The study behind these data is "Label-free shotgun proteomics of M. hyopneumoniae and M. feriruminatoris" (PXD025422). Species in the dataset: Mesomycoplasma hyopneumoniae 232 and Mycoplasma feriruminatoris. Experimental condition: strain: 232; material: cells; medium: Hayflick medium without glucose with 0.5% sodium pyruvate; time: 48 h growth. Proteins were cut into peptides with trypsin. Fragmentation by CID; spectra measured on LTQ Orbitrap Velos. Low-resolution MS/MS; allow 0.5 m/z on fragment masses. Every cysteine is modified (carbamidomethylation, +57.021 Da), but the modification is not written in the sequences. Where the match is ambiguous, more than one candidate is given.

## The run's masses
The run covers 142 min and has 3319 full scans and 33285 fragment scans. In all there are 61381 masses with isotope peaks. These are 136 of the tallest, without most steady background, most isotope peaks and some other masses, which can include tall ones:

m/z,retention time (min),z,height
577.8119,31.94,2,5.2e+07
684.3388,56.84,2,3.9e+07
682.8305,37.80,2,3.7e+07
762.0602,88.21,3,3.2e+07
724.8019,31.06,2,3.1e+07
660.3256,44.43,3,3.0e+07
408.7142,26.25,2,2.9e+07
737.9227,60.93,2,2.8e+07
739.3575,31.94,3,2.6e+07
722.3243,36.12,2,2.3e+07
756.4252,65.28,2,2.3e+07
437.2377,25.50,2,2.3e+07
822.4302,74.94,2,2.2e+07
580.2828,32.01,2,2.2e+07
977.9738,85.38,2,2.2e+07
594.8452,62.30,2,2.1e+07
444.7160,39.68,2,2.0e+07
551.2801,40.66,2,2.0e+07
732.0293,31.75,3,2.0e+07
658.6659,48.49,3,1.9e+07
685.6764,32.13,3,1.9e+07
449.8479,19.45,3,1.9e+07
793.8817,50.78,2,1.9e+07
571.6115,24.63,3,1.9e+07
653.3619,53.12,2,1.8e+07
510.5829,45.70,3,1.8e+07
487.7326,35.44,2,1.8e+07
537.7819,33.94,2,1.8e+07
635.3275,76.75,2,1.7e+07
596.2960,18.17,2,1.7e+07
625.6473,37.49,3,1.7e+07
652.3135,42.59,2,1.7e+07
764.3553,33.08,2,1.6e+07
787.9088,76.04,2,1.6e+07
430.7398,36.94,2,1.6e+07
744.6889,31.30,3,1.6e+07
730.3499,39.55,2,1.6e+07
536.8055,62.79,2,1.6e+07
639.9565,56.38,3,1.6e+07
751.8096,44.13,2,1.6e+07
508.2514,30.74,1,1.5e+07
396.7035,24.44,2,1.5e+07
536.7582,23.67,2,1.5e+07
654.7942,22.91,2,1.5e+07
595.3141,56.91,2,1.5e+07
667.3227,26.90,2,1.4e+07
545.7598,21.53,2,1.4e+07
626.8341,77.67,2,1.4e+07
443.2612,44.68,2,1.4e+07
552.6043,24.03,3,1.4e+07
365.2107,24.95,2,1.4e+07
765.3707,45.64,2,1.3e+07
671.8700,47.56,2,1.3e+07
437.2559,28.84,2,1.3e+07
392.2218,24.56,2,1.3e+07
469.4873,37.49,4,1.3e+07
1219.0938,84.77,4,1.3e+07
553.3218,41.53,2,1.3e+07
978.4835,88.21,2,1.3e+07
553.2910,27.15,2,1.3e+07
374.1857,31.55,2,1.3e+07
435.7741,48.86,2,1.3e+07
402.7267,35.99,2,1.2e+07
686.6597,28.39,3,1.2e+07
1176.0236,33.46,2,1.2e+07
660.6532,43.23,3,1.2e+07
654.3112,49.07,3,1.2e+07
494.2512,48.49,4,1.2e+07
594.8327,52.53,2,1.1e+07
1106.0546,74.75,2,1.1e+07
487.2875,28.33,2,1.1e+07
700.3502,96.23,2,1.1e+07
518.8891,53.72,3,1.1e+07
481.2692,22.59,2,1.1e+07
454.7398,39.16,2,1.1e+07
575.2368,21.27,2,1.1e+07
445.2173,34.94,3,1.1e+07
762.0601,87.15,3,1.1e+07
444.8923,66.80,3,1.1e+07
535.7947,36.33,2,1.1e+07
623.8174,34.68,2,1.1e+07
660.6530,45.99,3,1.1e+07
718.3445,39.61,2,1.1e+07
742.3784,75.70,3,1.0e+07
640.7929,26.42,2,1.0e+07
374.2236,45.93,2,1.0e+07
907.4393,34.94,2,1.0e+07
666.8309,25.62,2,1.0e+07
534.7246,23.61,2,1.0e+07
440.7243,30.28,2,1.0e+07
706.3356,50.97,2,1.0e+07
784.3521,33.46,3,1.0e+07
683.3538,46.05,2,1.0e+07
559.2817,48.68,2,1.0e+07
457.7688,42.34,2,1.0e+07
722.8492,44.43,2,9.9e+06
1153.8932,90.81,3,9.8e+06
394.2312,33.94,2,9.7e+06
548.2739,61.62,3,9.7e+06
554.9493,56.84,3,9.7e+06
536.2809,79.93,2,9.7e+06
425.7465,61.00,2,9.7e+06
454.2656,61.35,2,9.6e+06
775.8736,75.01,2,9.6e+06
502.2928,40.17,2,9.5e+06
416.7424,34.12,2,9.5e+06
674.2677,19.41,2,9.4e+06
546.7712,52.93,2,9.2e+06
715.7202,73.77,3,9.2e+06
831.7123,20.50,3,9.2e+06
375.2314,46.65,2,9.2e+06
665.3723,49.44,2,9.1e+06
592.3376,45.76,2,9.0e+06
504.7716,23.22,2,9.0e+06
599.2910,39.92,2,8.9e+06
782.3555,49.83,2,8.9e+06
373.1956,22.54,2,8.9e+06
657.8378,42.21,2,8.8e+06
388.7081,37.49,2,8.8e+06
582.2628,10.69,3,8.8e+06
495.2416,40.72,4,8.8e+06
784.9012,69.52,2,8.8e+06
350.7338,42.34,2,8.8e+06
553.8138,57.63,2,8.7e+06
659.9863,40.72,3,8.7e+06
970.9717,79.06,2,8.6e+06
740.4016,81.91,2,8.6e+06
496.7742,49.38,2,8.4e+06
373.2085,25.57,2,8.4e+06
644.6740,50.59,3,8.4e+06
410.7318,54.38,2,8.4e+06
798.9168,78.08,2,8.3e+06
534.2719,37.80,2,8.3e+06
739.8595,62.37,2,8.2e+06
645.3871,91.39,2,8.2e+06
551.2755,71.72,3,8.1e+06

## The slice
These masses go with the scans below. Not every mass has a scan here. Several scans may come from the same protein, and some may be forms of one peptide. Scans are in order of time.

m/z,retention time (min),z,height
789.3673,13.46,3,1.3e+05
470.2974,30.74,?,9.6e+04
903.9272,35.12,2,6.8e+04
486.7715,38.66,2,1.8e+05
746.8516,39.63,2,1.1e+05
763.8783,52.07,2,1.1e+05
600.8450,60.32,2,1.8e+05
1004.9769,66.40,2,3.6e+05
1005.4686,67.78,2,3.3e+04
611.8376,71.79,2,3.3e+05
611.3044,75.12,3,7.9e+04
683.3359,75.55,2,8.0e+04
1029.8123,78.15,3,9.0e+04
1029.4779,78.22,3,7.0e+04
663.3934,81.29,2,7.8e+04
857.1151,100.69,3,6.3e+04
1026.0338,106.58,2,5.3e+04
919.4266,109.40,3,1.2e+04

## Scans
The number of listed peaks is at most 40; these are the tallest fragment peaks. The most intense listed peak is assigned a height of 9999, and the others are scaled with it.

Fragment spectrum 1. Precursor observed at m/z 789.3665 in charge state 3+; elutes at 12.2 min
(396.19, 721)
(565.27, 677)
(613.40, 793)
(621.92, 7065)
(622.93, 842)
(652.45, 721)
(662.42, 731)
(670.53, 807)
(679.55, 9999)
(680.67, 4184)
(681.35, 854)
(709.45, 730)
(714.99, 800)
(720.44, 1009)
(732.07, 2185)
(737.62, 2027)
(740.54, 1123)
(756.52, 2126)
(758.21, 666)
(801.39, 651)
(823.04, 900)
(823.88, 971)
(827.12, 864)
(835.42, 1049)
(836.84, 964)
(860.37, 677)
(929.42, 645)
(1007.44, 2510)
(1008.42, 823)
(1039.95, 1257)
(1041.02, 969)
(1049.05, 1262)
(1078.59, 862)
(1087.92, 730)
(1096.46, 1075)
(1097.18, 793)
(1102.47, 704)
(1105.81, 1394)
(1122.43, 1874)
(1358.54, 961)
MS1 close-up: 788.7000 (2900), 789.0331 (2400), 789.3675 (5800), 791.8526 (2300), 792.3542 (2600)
Proposed sequence: YKIAFDDEASFAWTESKNDK with an M+1 precursor
Confidence: 0.60
Annotation: 679.55 (b12++) | 1007.44 (y8+) | 1122.43 (b10-H2O+) | 740.54 (b19+++) | 835.42 (b7-H2O+) | 720.44 (y6+) | 823.88 (b14++) | 1358.54 (b12+) | 1078.59 (y9+) | 1008.42 (y8+ iso1) | 613.40 (y10++)

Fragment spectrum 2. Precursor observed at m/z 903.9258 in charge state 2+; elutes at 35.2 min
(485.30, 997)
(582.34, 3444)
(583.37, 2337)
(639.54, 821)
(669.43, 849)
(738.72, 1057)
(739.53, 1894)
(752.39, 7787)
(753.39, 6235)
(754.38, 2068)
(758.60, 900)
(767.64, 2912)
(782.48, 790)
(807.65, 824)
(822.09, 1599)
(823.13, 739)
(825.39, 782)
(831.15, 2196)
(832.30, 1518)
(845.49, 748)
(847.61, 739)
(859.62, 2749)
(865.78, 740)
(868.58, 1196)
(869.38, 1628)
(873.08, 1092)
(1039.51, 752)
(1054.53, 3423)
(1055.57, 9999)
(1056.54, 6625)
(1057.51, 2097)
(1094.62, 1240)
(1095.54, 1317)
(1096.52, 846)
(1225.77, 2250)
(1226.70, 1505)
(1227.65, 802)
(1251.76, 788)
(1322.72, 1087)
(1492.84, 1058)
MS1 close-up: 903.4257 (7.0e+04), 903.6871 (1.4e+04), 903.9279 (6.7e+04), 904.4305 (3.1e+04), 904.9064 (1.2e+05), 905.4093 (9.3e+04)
Proposed sequence: not identified

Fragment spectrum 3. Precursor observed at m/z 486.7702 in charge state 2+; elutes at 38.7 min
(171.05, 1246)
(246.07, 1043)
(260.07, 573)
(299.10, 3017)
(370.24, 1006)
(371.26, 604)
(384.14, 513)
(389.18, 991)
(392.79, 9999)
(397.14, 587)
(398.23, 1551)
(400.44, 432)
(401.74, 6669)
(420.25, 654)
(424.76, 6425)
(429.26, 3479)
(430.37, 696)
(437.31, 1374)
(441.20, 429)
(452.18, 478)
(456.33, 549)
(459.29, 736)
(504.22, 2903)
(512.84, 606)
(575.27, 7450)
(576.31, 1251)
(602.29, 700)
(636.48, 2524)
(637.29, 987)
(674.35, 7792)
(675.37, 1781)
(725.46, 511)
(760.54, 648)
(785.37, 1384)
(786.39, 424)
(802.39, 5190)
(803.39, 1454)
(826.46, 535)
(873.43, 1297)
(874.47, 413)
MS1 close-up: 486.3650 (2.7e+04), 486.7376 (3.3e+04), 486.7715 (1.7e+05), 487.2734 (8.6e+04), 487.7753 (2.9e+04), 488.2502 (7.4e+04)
Proposed sequence: VAQVADLEK
Confidence: 0.99
Annotation: 392.79 (y7-H2O++) | 674.35 (y6+) | 575.27 (y5+) | 401.74 (y7++) | 802.39 (y7+) | 299.10 (b3+) | 504.22 (y4+) | 675.37 (y6+ iso1) | 398.23 (b4+) | 803.39 (y7+ iso1) | 785.37 (y7-NH3+) | 437.31 (y8++) | 873.43 (y8+) | 576.31 (y5+ iso1) | 171.05 (b2+) | 370.24 (a4+) | 389.18 (y3+) | 826.46 (b8+) | 452.18 (b5-NH3+) | 441.20 (a5+) | 786.39 (y7-NH3+ iso1) | 874.47 (y8+ iso1)

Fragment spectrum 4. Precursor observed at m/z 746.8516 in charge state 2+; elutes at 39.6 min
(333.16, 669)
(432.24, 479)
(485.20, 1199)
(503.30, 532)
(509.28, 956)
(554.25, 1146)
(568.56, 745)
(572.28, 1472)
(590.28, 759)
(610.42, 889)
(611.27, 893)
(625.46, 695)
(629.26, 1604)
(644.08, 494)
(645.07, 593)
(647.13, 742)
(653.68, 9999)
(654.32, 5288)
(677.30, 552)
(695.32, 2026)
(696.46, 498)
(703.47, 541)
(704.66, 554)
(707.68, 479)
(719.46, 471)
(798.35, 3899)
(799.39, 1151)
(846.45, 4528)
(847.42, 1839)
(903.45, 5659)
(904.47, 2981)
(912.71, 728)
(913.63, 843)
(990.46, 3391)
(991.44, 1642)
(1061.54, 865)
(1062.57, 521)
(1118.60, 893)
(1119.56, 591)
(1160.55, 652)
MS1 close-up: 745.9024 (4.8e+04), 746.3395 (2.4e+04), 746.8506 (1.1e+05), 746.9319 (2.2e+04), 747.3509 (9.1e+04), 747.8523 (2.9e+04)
Proposed sequence: not identified

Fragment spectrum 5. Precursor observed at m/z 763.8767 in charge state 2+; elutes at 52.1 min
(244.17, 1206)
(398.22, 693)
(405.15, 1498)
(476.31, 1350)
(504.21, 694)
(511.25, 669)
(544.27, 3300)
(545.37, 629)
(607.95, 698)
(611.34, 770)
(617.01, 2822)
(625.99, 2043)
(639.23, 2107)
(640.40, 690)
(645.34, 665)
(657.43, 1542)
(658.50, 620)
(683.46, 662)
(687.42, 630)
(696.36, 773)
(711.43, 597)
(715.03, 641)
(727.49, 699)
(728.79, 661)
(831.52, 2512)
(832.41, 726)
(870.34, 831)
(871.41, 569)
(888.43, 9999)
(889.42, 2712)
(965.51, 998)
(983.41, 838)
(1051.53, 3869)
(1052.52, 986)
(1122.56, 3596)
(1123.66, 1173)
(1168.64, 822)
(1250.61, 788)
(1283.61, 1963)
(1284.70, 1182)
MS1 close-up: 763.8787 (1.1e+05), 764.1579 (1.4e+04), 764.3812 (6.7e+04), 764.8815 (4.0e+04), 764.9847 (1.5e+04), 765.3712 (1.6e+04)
Proposed sequence: YLQAYGSSIGQDPK
Confidence: 0.99
Annotation: 888.43 (y9+) | 1051.53 (y10+) | 1122.56 (y11+) | 544.27 (y5+) | 617.01 (y12-H2O++) | 889.42 (y9+ iso1) | 831.52 (y8+) | 639.23 (b5+) | 625.99 (y12++) | 1283.61 (b12+) | 657.43 (y6+) | 405.15 (b3+) | 476.31 (b4+) | 244.17 (y2+) | 1284.70 (b12+ iso1) | 1123.66 (y11+ iso1) | 965.51 (b9-H2O+) | 1052.52 (y10+ iso1) | 983.41 (b9+) | 870.34 (b8+) | 1168.64 (b11+) | 1250.61 (y12+) | 696.36 (b6+) | 611.34 (a5+) | 832.41 (y8+ iso1) | 727.49 (y7-NH3+) | 545.37 (y5+ iso1) | 658.50 (y6+ iso1)

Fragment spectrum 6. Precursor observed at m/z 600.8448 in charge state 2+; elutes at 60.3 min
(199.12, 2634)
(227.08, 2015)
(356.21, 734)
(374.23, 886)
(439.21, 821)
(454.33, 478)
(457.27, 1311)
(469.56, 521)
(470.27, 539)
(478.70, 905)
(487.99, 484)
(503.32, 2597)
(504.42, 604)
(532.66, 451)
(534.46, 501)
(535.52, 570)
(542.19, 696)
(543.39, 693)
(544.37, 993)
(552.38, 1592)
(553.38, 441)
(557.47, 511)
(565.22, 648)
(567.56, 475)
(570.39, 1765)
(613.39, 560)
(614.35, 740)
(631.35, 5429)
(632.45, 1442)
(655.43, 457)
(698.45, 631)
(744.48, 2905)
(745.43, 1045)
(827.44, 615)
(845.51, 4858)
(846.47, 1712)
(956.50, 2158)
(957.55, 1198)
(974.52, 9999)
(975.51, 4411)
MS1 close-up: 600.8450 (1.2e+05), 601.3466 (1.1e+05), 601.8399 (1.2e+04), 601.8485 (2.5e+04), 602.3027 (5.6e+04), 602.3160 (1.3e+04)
Proposed sequence: LIETLQENLK
Confidence: 0.99
Annotation: 974.52 (y8+) | 631.35 (y5+) | 845.51 (y7+) | 975.51 (y8+ iso1) | 744.48 (y6+) | 199.12 (a2+) | 503.32 (y4+) | 956.50 (y8-H2O+) | 227.08 (b2+) | 570.39 (b5+) | 846.47 (y7+ iso1) | 552.38 (b5-H2O+) | 632.45 (y5+ iso1) | 457.27 (b4+) | 957.55 (y8-H2O+ iso1) | 745.43 (y6+ iso1) | 544.37 (y9++) | 374.23 (y3+) | 439.21 (b4-H2O+) | 614.35 (y5-NH3+) | 698.45 (b6+) | 504.42 (y4+ iso1) | 613.39 (y5-H2O+) | 487.99 (y8++)

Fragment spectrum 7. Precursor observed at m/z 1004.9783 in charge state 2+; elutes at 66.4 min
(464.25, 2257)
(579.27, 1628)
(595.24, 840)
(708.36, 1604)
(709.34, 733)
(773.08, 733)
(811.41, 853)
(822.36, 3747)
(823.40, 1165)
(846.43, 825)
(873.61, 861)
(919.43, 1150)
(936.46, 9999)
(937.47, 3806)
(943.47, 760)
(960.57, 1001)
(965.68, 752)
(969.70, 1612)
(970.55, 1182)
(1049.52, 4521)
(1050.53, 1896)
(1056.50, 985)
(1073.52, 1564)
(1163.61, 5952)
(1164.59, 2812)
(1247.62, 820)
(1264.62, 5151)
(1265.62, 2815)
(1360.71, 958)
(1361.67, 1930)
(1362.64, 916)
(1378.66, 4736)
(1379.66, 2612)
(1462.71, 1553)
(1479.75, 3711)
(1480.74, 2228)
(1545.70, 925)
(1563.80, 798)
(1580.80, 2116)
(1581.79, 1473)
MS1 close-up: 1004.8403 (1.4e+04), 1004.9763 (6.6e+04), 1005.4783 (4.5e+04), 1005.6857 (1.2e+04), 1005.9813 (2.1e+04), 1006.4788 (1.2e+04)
Proposed sequence: LDEATTNTNLNNEDFGLK
Confidence: 0.99
Annotation: 936.46 (y8+) | 1163.61 (y10+) | 1264.62 (y11+) | 1378.66 (y12+) | 1049.52 (y9+) | 937.47 (y8+ iso1) | 822.36 (y7+) | 1479.75 (y13+) | 1265.62 (y11+ iso1) | 1164.59 (y10+ iso1) | 1379.66 (y12+ iso1) | 464.25 (y4+) | 1480.74 (y13+ iso1) | 1580.80 (y14+) | 1361.67 (y12-NH3+) | 1050.53 (y9+ iso1) | 579.27 (y5+) | 708.36 (y6+) | 1073.52 (b10+) | 1462.71 (y13-NH3+) | 1581.79 (y14+ iso1) | 823.40 (y7+ iso1) | 919.43 (y8-NH3+) | 960.57 (b9+) | 1056.50 (b10-NH3+) | 1360.71 (y12-H2O+) | 1545.70 (b14+) | 1362.64 (y12-NH3+ iso1) | 846.43 (b8+) | 1247.62 (y11-NH3+) | 1563.80 (y14-NH3+) | 943.47 (b9-NH3+) | 709.34 (y6+ iso1)

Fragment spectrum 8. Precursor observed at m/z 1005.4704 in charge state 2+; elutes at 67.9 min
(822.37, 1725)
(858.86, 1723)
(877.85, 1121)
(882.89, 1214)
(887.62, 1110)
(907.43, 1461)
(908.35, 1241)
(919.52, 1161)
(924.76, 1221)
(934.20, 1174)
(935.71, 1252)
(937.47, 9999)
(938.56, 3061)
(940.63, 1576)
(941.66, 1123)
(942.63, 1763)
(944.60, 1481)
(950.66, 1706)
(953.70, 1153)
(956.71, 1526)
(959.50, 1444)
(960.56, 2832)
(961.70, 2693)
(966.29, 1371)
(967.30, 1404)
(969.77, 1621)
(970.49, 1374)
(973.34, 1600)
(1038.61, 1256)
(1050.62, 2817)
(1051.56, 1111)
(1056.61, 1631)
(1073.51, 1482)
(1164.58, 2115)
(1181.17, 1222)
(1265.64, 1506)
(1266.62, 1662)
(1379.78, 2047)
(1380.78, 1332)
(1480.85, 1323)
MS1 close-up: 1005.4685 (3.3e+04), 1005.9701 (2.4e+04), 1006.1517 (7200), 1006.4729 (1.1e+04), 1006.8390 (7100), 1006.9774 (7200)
Against scan 7, the neutral mass is about 0.98 Da heavier. Recurring here: scan 7's b9+, b10+ and y7+.
Proposed sequence: LDEATTNTNLN[+0.9840]NEDFGLK
Confidence: 0.70
Close rivals: LDEATTNTNLNN[+0.9840]EDFGLK, 0.20
Annotation (first sequence): 937.47 (y8+) | 938.56 (y8+ iso1) | 960.56 (b9+) | 1050.62 (y9+) | 1164.58 (y10+) | 1379.78 (y12+) | 822.37 (y7+) | 1056.61 (b10-NH3+) | 1265.64 (y11+) | 1073.51 (b10+) | 1380.78 (y12+ iso1) | 1480.85 (y13+) | 919.52 (y8-H2O+) | 1051.56 (y9+ iso1)

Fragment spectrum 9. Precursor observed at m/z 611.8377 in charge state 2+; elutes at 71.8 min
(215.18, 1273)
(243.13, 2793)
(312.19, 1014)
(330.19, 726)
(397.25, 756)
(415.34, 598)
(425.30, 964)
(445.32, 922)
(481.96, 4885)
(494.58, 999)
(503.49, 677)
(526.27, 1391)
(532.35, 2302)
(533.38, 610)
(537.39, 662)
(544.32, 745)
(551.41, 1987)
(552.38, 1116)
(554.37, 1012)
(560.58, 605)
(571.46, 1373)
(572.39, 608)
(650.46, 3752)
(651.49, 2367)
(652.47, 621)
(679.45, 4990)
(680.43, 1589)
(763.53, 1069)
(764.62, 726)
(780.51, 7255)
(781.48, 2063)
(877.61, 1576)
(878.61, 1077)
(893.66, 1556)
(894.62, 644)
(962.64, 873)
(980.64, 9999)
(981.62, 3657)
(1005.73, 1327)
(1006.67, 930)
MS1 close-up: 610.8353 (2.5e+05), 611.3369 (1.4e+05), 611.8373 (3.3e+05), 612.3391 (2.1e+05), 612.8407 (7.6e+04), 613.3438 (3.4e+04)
Proposed sequence: IESLTFSNLAK
Confidence: 0.99
Annotation: 980.64 (y9+) | 780.51 (y7+) | 679.45 (y6+) | 481.96 (y9-H2O++) | 981.62 (y9+ iso1) | 243.13 (b2+) | 532.35 (y5+) | 781.48 (y7+ iso1) | 680.43 (y6+ iso1) | 893.66 (y8+) | 526.27 (b5-H2O+) | 1005.73 (b9+) | 215.18 (a2+) | 763.53 (y7-NH3+) | 312.19 (b3-H2O+) | 425.30 (b4-H2O+) | 1006.67 (b9+ iso1) | 445.32 (y4+) | 962.64 (y9-H2O+) | 544.32 (b5+) | 330.19 (b3+) | 894.62 (y8+ iso1) | 533.38 (y5+ iso1) | 415.34 (a4+)

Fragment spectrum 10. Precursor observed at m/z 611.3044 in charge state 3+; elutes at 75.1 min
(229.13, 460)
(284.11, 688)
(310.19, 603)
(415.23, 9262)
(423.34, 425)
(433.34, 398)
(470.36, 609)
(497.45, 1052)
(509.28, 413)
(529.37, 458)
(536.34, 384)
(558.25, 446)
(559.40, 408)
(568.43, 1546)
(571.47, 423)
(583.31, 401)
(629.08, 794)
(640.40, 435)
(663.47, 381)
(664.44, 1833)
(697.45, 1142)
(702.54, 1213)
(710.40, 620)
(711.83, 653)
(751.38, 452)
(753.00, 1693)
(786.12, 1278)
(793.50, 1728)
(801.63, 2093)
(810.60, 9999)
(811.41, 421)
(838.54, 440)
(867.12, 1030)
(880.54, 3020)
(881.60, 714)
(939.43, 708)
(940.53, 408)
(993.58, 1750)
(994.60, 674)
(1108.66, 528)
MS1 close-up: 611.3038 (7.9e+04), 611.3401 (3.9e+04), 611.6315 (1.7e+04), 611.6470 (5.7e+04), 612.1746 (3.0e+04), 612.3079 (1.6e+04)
Proposed sequence: unidentified

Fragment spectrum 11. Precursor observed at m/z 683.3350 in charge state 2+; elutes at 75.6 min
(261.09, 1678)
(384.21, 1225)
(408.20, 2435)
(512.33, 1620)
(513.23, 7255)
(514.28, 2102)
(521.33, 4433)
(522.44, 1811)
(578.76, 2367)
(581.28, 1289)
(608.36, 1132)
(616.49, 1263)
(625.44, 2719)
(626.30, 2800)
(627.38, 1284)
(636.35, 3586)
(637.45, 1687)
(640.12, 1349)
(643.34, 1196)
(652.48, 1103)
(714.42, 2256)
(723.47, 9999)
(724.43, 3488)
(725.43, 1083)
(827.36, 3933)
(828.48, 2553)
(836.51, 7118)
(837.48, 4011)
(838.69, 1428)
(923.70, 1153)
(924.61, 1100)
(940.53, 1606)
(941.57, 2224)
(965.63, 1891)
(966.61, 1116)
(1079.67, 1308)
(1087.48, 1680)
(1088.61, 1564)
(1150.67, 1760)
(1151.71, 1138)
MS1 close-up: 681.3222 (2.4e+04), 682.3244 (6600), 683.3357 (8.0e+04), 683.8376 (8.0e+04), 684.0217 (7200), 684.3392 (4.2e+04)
Proposed sequence: QSANELSDLFNK
Confidence: 0.99
Annotation: 723.47 (y6+) | 513.23 (b5-NH3+) | 836.51 (y7+) | 521.33 (y4+) | 837.48 (y7+ iso1) | 827.36 (b8-H2O+) | 636.35 (y5+) | 724.43 (y6+ iso1) | 626.30 (b6-NH3+) | 625.44 (b6-H2O+) | 828.48 (b8-H2O+ iso1) | 408.20 (y3+) | 941.57 (b9-NH3+) | 514.28 (b5-NH3+ iso1) | 965.63 (y8+) | 522.44 (y4+ iso1) | 1150.67 (y10+) | 637.45 (y5+ iso1) | 1087.48 (b10-H2O+) | 261.09 (y2+) | 512.33 (b5-H2O+) | 940.53 (b9-H2O+) | 1079.67 (y9+) | 627.38 (b6-NH3+ iso1) | 384.21 (b4-NH3+) | 643.34 (b6+) | 1151.71 (y10+ iso1) | 966.61 (y8+ iso1)

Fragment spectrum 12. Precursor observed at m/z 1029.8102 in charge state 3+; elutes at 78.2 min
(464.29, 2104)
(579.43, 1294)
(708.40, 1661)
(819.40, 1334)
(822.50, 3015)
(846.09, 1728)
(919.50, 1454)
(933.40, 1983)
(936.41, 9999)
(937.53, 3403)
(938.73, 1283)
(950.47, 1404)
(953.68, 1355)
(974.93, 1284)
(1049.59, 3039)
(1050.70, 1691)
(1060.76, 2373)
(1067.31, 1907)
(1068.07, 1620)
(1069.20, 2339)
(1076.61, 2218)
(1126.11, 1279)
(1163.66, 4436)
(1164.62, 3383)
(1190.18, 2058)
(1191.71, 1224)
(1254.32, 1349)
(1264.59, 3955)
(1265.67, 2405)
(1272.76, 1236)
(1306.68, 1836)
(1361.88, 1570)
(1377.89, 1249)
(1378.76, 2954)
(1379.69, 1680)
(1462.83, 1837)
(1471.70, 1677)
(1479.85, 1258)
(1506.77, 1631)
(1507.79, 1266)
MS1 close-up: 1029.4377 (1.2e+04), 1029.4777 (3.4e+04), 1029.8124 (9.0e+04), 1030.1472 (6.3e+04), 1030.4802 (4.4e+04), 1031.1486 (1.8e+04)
Proposed sequence: NSDNNYEIKLDEATTNTNLNNEDFGLK with an M+1 precursor
Confidence: 0.35
Close rivals: NSDNNYEIKLDEATTNTN[+0.9840]LNNEDFGLK, 0.30; NSDNNYEIKLDEATTN[+0.9840]TNLNNEDFGLK, 0.25
Annotation (first sequence): 936.41 (y8+) | 1163.66 (y10+) | 1264.59 (y11+) | 937.53 (y8+ iso1) | 1164.62 (y10+ iso1) | 1049.59 (y9+) | 822.50 (y7+) | 1378.76 (y12+) | 1265.67 (y11+ iso1) | 1069.20 (y19++) | 464.29 (y4+) | 1190.18 (y21++ or b21++) | 933.40 (b8-NH3+) | 1067.31 (b19-H2O++) | 1306.68 (b11+) | 846.09 (b15-H2O++) | 1050.70 (y9+ iso1) | 1379.69 (y12+ iso1) | 708.40 (y6+) | 1506.77 (b13+) | 919.50 (y8-NH3+) | 950.47 (b8+) | 953.68 (b17-H2O++) | 819.40 (b7-H2O+) | 579.43 (y5+) | 1507.79 (b13+ iso1) | 1479.85 (y13+) | 1191.71 (b10+)

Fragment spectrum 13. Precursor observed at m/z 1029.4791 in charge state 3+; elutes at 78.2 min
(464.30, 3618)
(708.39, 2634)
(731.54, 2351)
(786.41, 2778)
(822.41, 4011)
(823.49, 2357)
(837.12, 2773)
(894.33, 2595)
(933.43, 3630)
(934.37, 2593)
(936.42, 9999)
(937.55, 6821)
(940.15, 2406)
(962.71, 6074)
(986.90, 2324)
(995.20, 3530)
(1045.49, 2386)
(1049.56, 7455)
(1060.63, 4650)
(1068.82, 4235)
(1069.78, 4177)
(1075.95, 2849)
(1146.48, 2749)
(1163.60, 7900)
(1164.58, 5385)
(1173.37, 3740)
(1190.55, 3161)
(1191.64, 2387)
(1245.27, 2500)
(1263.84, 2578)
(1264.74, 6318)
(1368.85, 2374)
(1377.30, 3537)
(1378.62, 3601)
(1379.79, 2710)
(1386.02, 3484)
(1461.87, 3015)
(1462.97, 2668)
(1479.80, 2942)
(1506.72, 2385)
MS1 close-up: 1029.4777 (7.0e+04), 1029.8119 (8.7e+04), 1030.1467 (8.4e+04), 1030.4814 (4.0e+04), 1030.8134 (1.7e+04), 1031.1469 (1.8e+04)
Relative to scan 7, this peptide measures about 1077.47 Da heavier. Recurring here: that scan's y6+, y7+, y8+, y9+, y10+, y11+, y12+ and y13+.
Proposed sequence: NSDNNYEIKLDEATTNTNLNNEDFGLK
Confidence: 0.99
Annotation: 936.42 (y8+) | 1163.60 (y10+) | 1049.56 (y9+) | 937.55 (y8+ iso1) | 1264.74 (y11+) | 962.71 (b17++ or y25+++) | 1164.58 (y10+ iso1) | 1068.82 (y19++) | 822.41 (y7+) | 464.30 (y4+) | 1378.62 (y12+) | 1386.02 (y24++ or b24++) | 1461.87 (b26-H2O++) | 1479.80 (y13+) | 1075.95 (b19++) | 1146.48 (y10-NH3+) | 1379.79 (y12+ iso1) | 708.39 (y6+) | 1506.72 (b13+) | 823.49 (y7+ iso1) | 731.54 (y13-H2O++)

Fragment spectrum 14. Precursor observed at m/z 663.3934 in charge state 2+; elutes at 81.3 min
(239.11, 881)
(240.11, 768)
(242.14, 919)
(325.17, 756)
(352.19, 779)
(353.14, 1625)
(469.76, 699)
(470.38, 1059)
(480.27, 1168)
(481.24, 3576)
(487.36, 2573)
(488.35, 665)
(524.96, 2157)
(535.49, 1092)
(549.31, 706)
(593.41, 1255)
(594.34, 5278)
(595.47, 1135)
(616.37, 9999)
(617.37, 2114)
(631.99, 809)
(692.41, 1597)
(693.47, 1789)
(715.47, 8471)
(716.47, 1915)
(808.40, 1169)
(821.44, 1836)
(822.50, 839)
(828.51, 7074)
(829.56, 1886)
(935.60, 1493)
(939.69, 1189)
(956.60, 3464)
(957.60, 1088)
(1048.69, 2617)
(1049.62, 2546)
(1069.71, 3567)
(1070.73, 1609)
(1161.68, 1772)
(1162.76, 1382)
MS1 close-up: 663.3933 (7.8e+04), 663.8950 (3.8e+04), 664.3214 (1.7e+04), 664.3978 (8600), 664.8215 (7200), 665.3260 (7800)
Proposed sequence: QQIQLVENLIK
Confidence: 0.99
Annotation: 616.37 (y5+) | 715.47 (y6+) | 828.51 (y7+) | 594.34 (b5-NH3+) | 481.24 (b4-NH3+) | 1069.71 (y9+) | 956.60 (y8+) | 1048.69 (b9-H2O+) | 487.36 (y4+) | 617.37 (y5+ iso1) | 716.47 (y6+ iso1) | 829.56 (y7+ iso1) | 821.44 (b7-H2O+) | 693.47 (b6-NH3+) | 1161.68 (b10-H2O+) | 353.14 (b3-NH3+) | 1070.73 (y9+ iso1) | 692.41 (b6-H2O+) | 935.60 (b8-H2O+) | 1162.76 (b10-H2O+ iso1) | 593.41 (b5-H2O+) | 480.27 (b4-H2O+) | 595.47 (b5-NH3+ iso1) | 535.49 (y9++) | 957.60 (y8+ iso1) | 242.14 (y2-H2O+) | 239.11 (b2-H2O+) | 352.19 (b3-H2O+) | 469.76 (y8-H2O++) | 488.35 (y4+ iso1)

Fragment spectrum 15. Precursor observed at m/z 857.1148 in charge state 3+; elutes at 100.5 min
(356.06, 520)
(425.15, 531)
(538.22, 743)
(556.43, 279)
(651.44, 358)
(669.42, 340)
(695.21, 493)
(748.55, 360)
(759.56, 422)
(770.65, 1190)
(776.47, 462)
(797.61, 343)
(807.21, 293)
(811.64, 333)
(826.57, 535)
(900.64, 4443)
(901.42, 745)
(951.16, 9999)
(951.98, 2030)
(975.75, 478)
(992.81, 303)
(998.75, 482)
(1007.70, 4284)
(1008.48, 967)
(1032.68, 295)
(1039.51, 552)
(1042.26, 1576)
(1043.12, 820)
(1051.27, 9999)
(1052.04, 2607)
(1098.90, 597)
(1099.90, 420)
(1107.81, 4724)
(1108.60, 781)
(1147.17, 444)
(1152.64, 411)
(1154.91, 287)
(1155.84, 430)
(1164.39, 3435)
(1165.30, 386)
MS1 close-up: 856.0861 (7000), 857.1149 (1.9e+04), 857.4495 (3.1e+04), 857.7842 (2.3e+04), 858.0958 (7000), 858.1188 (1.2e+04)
Proposed sequence: IEILSLTNPASYDIGSFRPSFNK
Confidence: 0.99
Annotation: 951.16 (y17++) | 1051.27 (y19++) | 1107.81 (y20++) | 900.64 (y16++) | 1007.70 (y18++) | 1164.39 (y21++) | 1042.26 (y19-H2O++) | 770.65 (b7+ or y21-H2O+++) | 538.22 (b5-H2O+) | 1039.51 (y9+) | 356.06 (b3+) | 759.56 (y13++) | 1152.64 (y10+) | 748.55 (y6+) | 651.44 (b6-H2O+) | 669.42 (b6+) | 556.43 (b5+)

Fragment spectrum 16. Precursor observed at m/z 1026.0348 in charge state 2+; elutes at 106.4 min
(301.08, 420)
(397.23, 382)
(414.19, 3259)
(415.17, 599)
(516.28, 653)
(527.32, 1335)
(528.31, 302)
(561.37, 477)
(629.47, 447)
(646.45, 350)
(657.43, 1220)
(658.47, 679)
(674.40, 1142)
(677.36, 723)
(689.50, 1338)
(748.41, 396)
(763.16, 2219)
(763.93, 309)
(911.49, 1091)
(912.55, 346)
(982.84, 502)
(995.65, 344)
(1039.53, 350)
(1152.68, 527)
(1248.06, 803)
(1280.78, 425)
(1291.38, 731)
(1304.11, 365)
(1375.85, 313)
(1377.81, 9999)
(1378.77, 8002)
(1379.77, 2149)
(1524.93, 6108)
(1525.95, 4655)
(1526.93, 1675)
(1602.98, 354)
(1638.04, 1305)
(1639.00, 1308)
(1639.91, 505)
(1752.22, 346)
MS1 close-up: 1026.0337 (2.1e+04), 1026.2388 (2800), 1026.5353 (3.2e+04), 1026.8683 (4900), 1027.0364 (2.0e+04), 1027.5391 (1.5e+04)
Proposed sequence: NWLIFPQIQYANLDSTK
Confidence: 0.99
Annotation: 1377.81 (y12+) | 1378.77 (y12+ iso1) | 1524.93 (y13+) | 1525.95 (y13+ iso1) | 414.19 (b3+) | 763.16 (y13++) | 689.50 (y12++) | 527.32 (b4+) | 1639.00 (y14+ iso1) | 1638.04 (y14+) | 657.43 (b5-NH3+) | 674.40 (b5+) | 911.49 (y8+) | 677.36 (y6+) | 658.47 (b5-NH3+ iso1) | 415.17 (b3+ iso1) | 1152.68 (y10+) | 1280.78 (y11+) | 301.08 (b2+) | 748.41 (y7+) | 397.23 (b3-NH3+) | 646.45 (a5+) | 1039.53 (y9+) | 912.55 (y8+ iso1) | 995.65 (b8-NH3+) | 528.31 (b4+ iso1)

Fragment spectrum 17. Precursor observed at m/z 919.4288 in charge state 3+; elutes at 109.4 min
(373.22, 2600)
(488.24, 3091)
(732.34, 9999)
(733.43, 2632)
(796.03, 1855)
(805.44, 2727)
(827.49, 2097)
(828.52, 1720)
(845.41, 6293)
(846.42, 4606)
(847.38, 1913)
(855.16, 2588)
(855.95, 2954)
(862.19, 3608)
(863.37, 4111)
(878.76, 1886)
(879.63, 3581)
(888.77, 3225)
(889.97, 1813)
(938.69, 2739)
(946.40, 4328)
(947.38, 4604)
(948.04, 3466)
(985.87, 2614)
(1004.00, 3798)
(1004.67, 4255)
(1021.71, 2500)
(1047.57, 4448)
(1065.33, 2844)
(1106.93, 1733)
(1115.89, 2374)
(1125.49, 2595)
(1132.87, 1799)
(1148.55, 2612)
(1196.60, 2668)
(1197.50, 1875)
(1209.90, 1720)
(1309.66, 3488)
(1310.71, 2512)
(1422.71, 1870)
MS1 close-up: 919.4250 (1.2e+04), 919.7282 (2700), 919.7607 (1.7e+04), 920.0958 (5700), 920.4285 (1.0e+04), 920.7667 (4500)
Proposed sequence: SSDNSTSAIDFAIIDATTTIEDDPEK
Confidence: 0.99
Annotation: 732.34 (y6+) | 845.41 (y7+) | 947.38 (y17++) | 1047.57 (y9+) | 946.40 (y8+) | 863.37 (b9+) | 1004.00 (y18++) | 1309.66 (b13+) | 488.24 (y4+) | 938.69 (y17-H2O++) | 1196.60 (b12+) | 733.43 (y6+ iso1) | 1148.55 (y10+) | 373.22 (y3+) | 1125.49 (b11+) | 1310.71 (b13+ iso1) | 827.49 (y7-H2O+) | 1197.50 (b12+ iso1) | 1422.71 (b14+) | 796.03 (b16-H2O++)

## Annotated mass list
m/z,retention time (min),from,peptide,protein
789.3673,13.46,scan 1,YKIAFDDEASFAWTESKNDK with an M+1 precursor (uncertain),"mhp371, if the peptide is right"
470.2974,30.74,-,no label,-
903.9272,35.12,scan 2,no label,-
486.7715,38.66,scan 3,VAQVADLEK,mhp371
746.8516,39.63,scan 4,no label,-
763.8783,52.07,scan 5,YLQAYGSSIGQDPK,mhp371
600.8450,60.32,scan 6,LIETLQENLK,mhp528
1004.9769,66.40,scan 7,LDEATTNTNLNNEDFGLK,mhp682
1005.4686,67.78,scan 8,LDEATTNTNLN[+0.9840]NEDFGLK (site uncertain),mhp682
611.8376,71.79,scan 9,IESLTFSNLAK,mhp682
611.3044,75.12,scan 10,no label,-
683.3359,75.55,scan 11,QSANELSDLFNK,mhp371
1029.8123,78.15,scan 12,NSDNNYEIKLDEATTNTNLNNEDFGLK with an M+1 precursor (uncertain),mhp682
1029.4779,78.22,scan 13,NSDNNYEIKLDEATTNTNLNNEDFGLK,mhp682
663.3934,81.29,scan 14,QQIQLVENLIK,mhp528
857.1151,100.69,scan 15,IEILSLTNPASYDIGSFRPSFNK,mhp371
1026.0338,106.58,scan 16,NWLIFPQIQYANLDSTK,mhp682
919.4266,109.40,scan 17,SSDNSTSAIDFAIIDATTTIEDDPEK,mhp371

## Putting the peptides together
- Scans 3, 5, 11, 15 and 17: 5 peptides of High affinity transport system protein (mhp371, Q600T3, Mesomycoplasma hyopneumoniae). These scans cover residues 45-53, 124-149, 183-194, 306-319 and 351-373 of its 421 residues. Scan 1 may belong here too.
- Scans 6 and 14: 2 peptides of Uncharacterized protein (mhp528, Q600C8, Mesomycoplasma hyopneumoniae). These scans cover residues 8-17 and 47-57 of its 63 residues.
- Scans 7, 8, 9, 12, 13 and 16: 4 peptides of LppA family lipoprotein (mhp682, Q5ZZM5, Mesomycoplasma hyopneumoniae). These scans cover residues 365-402 and 449-465 of its 521 residues.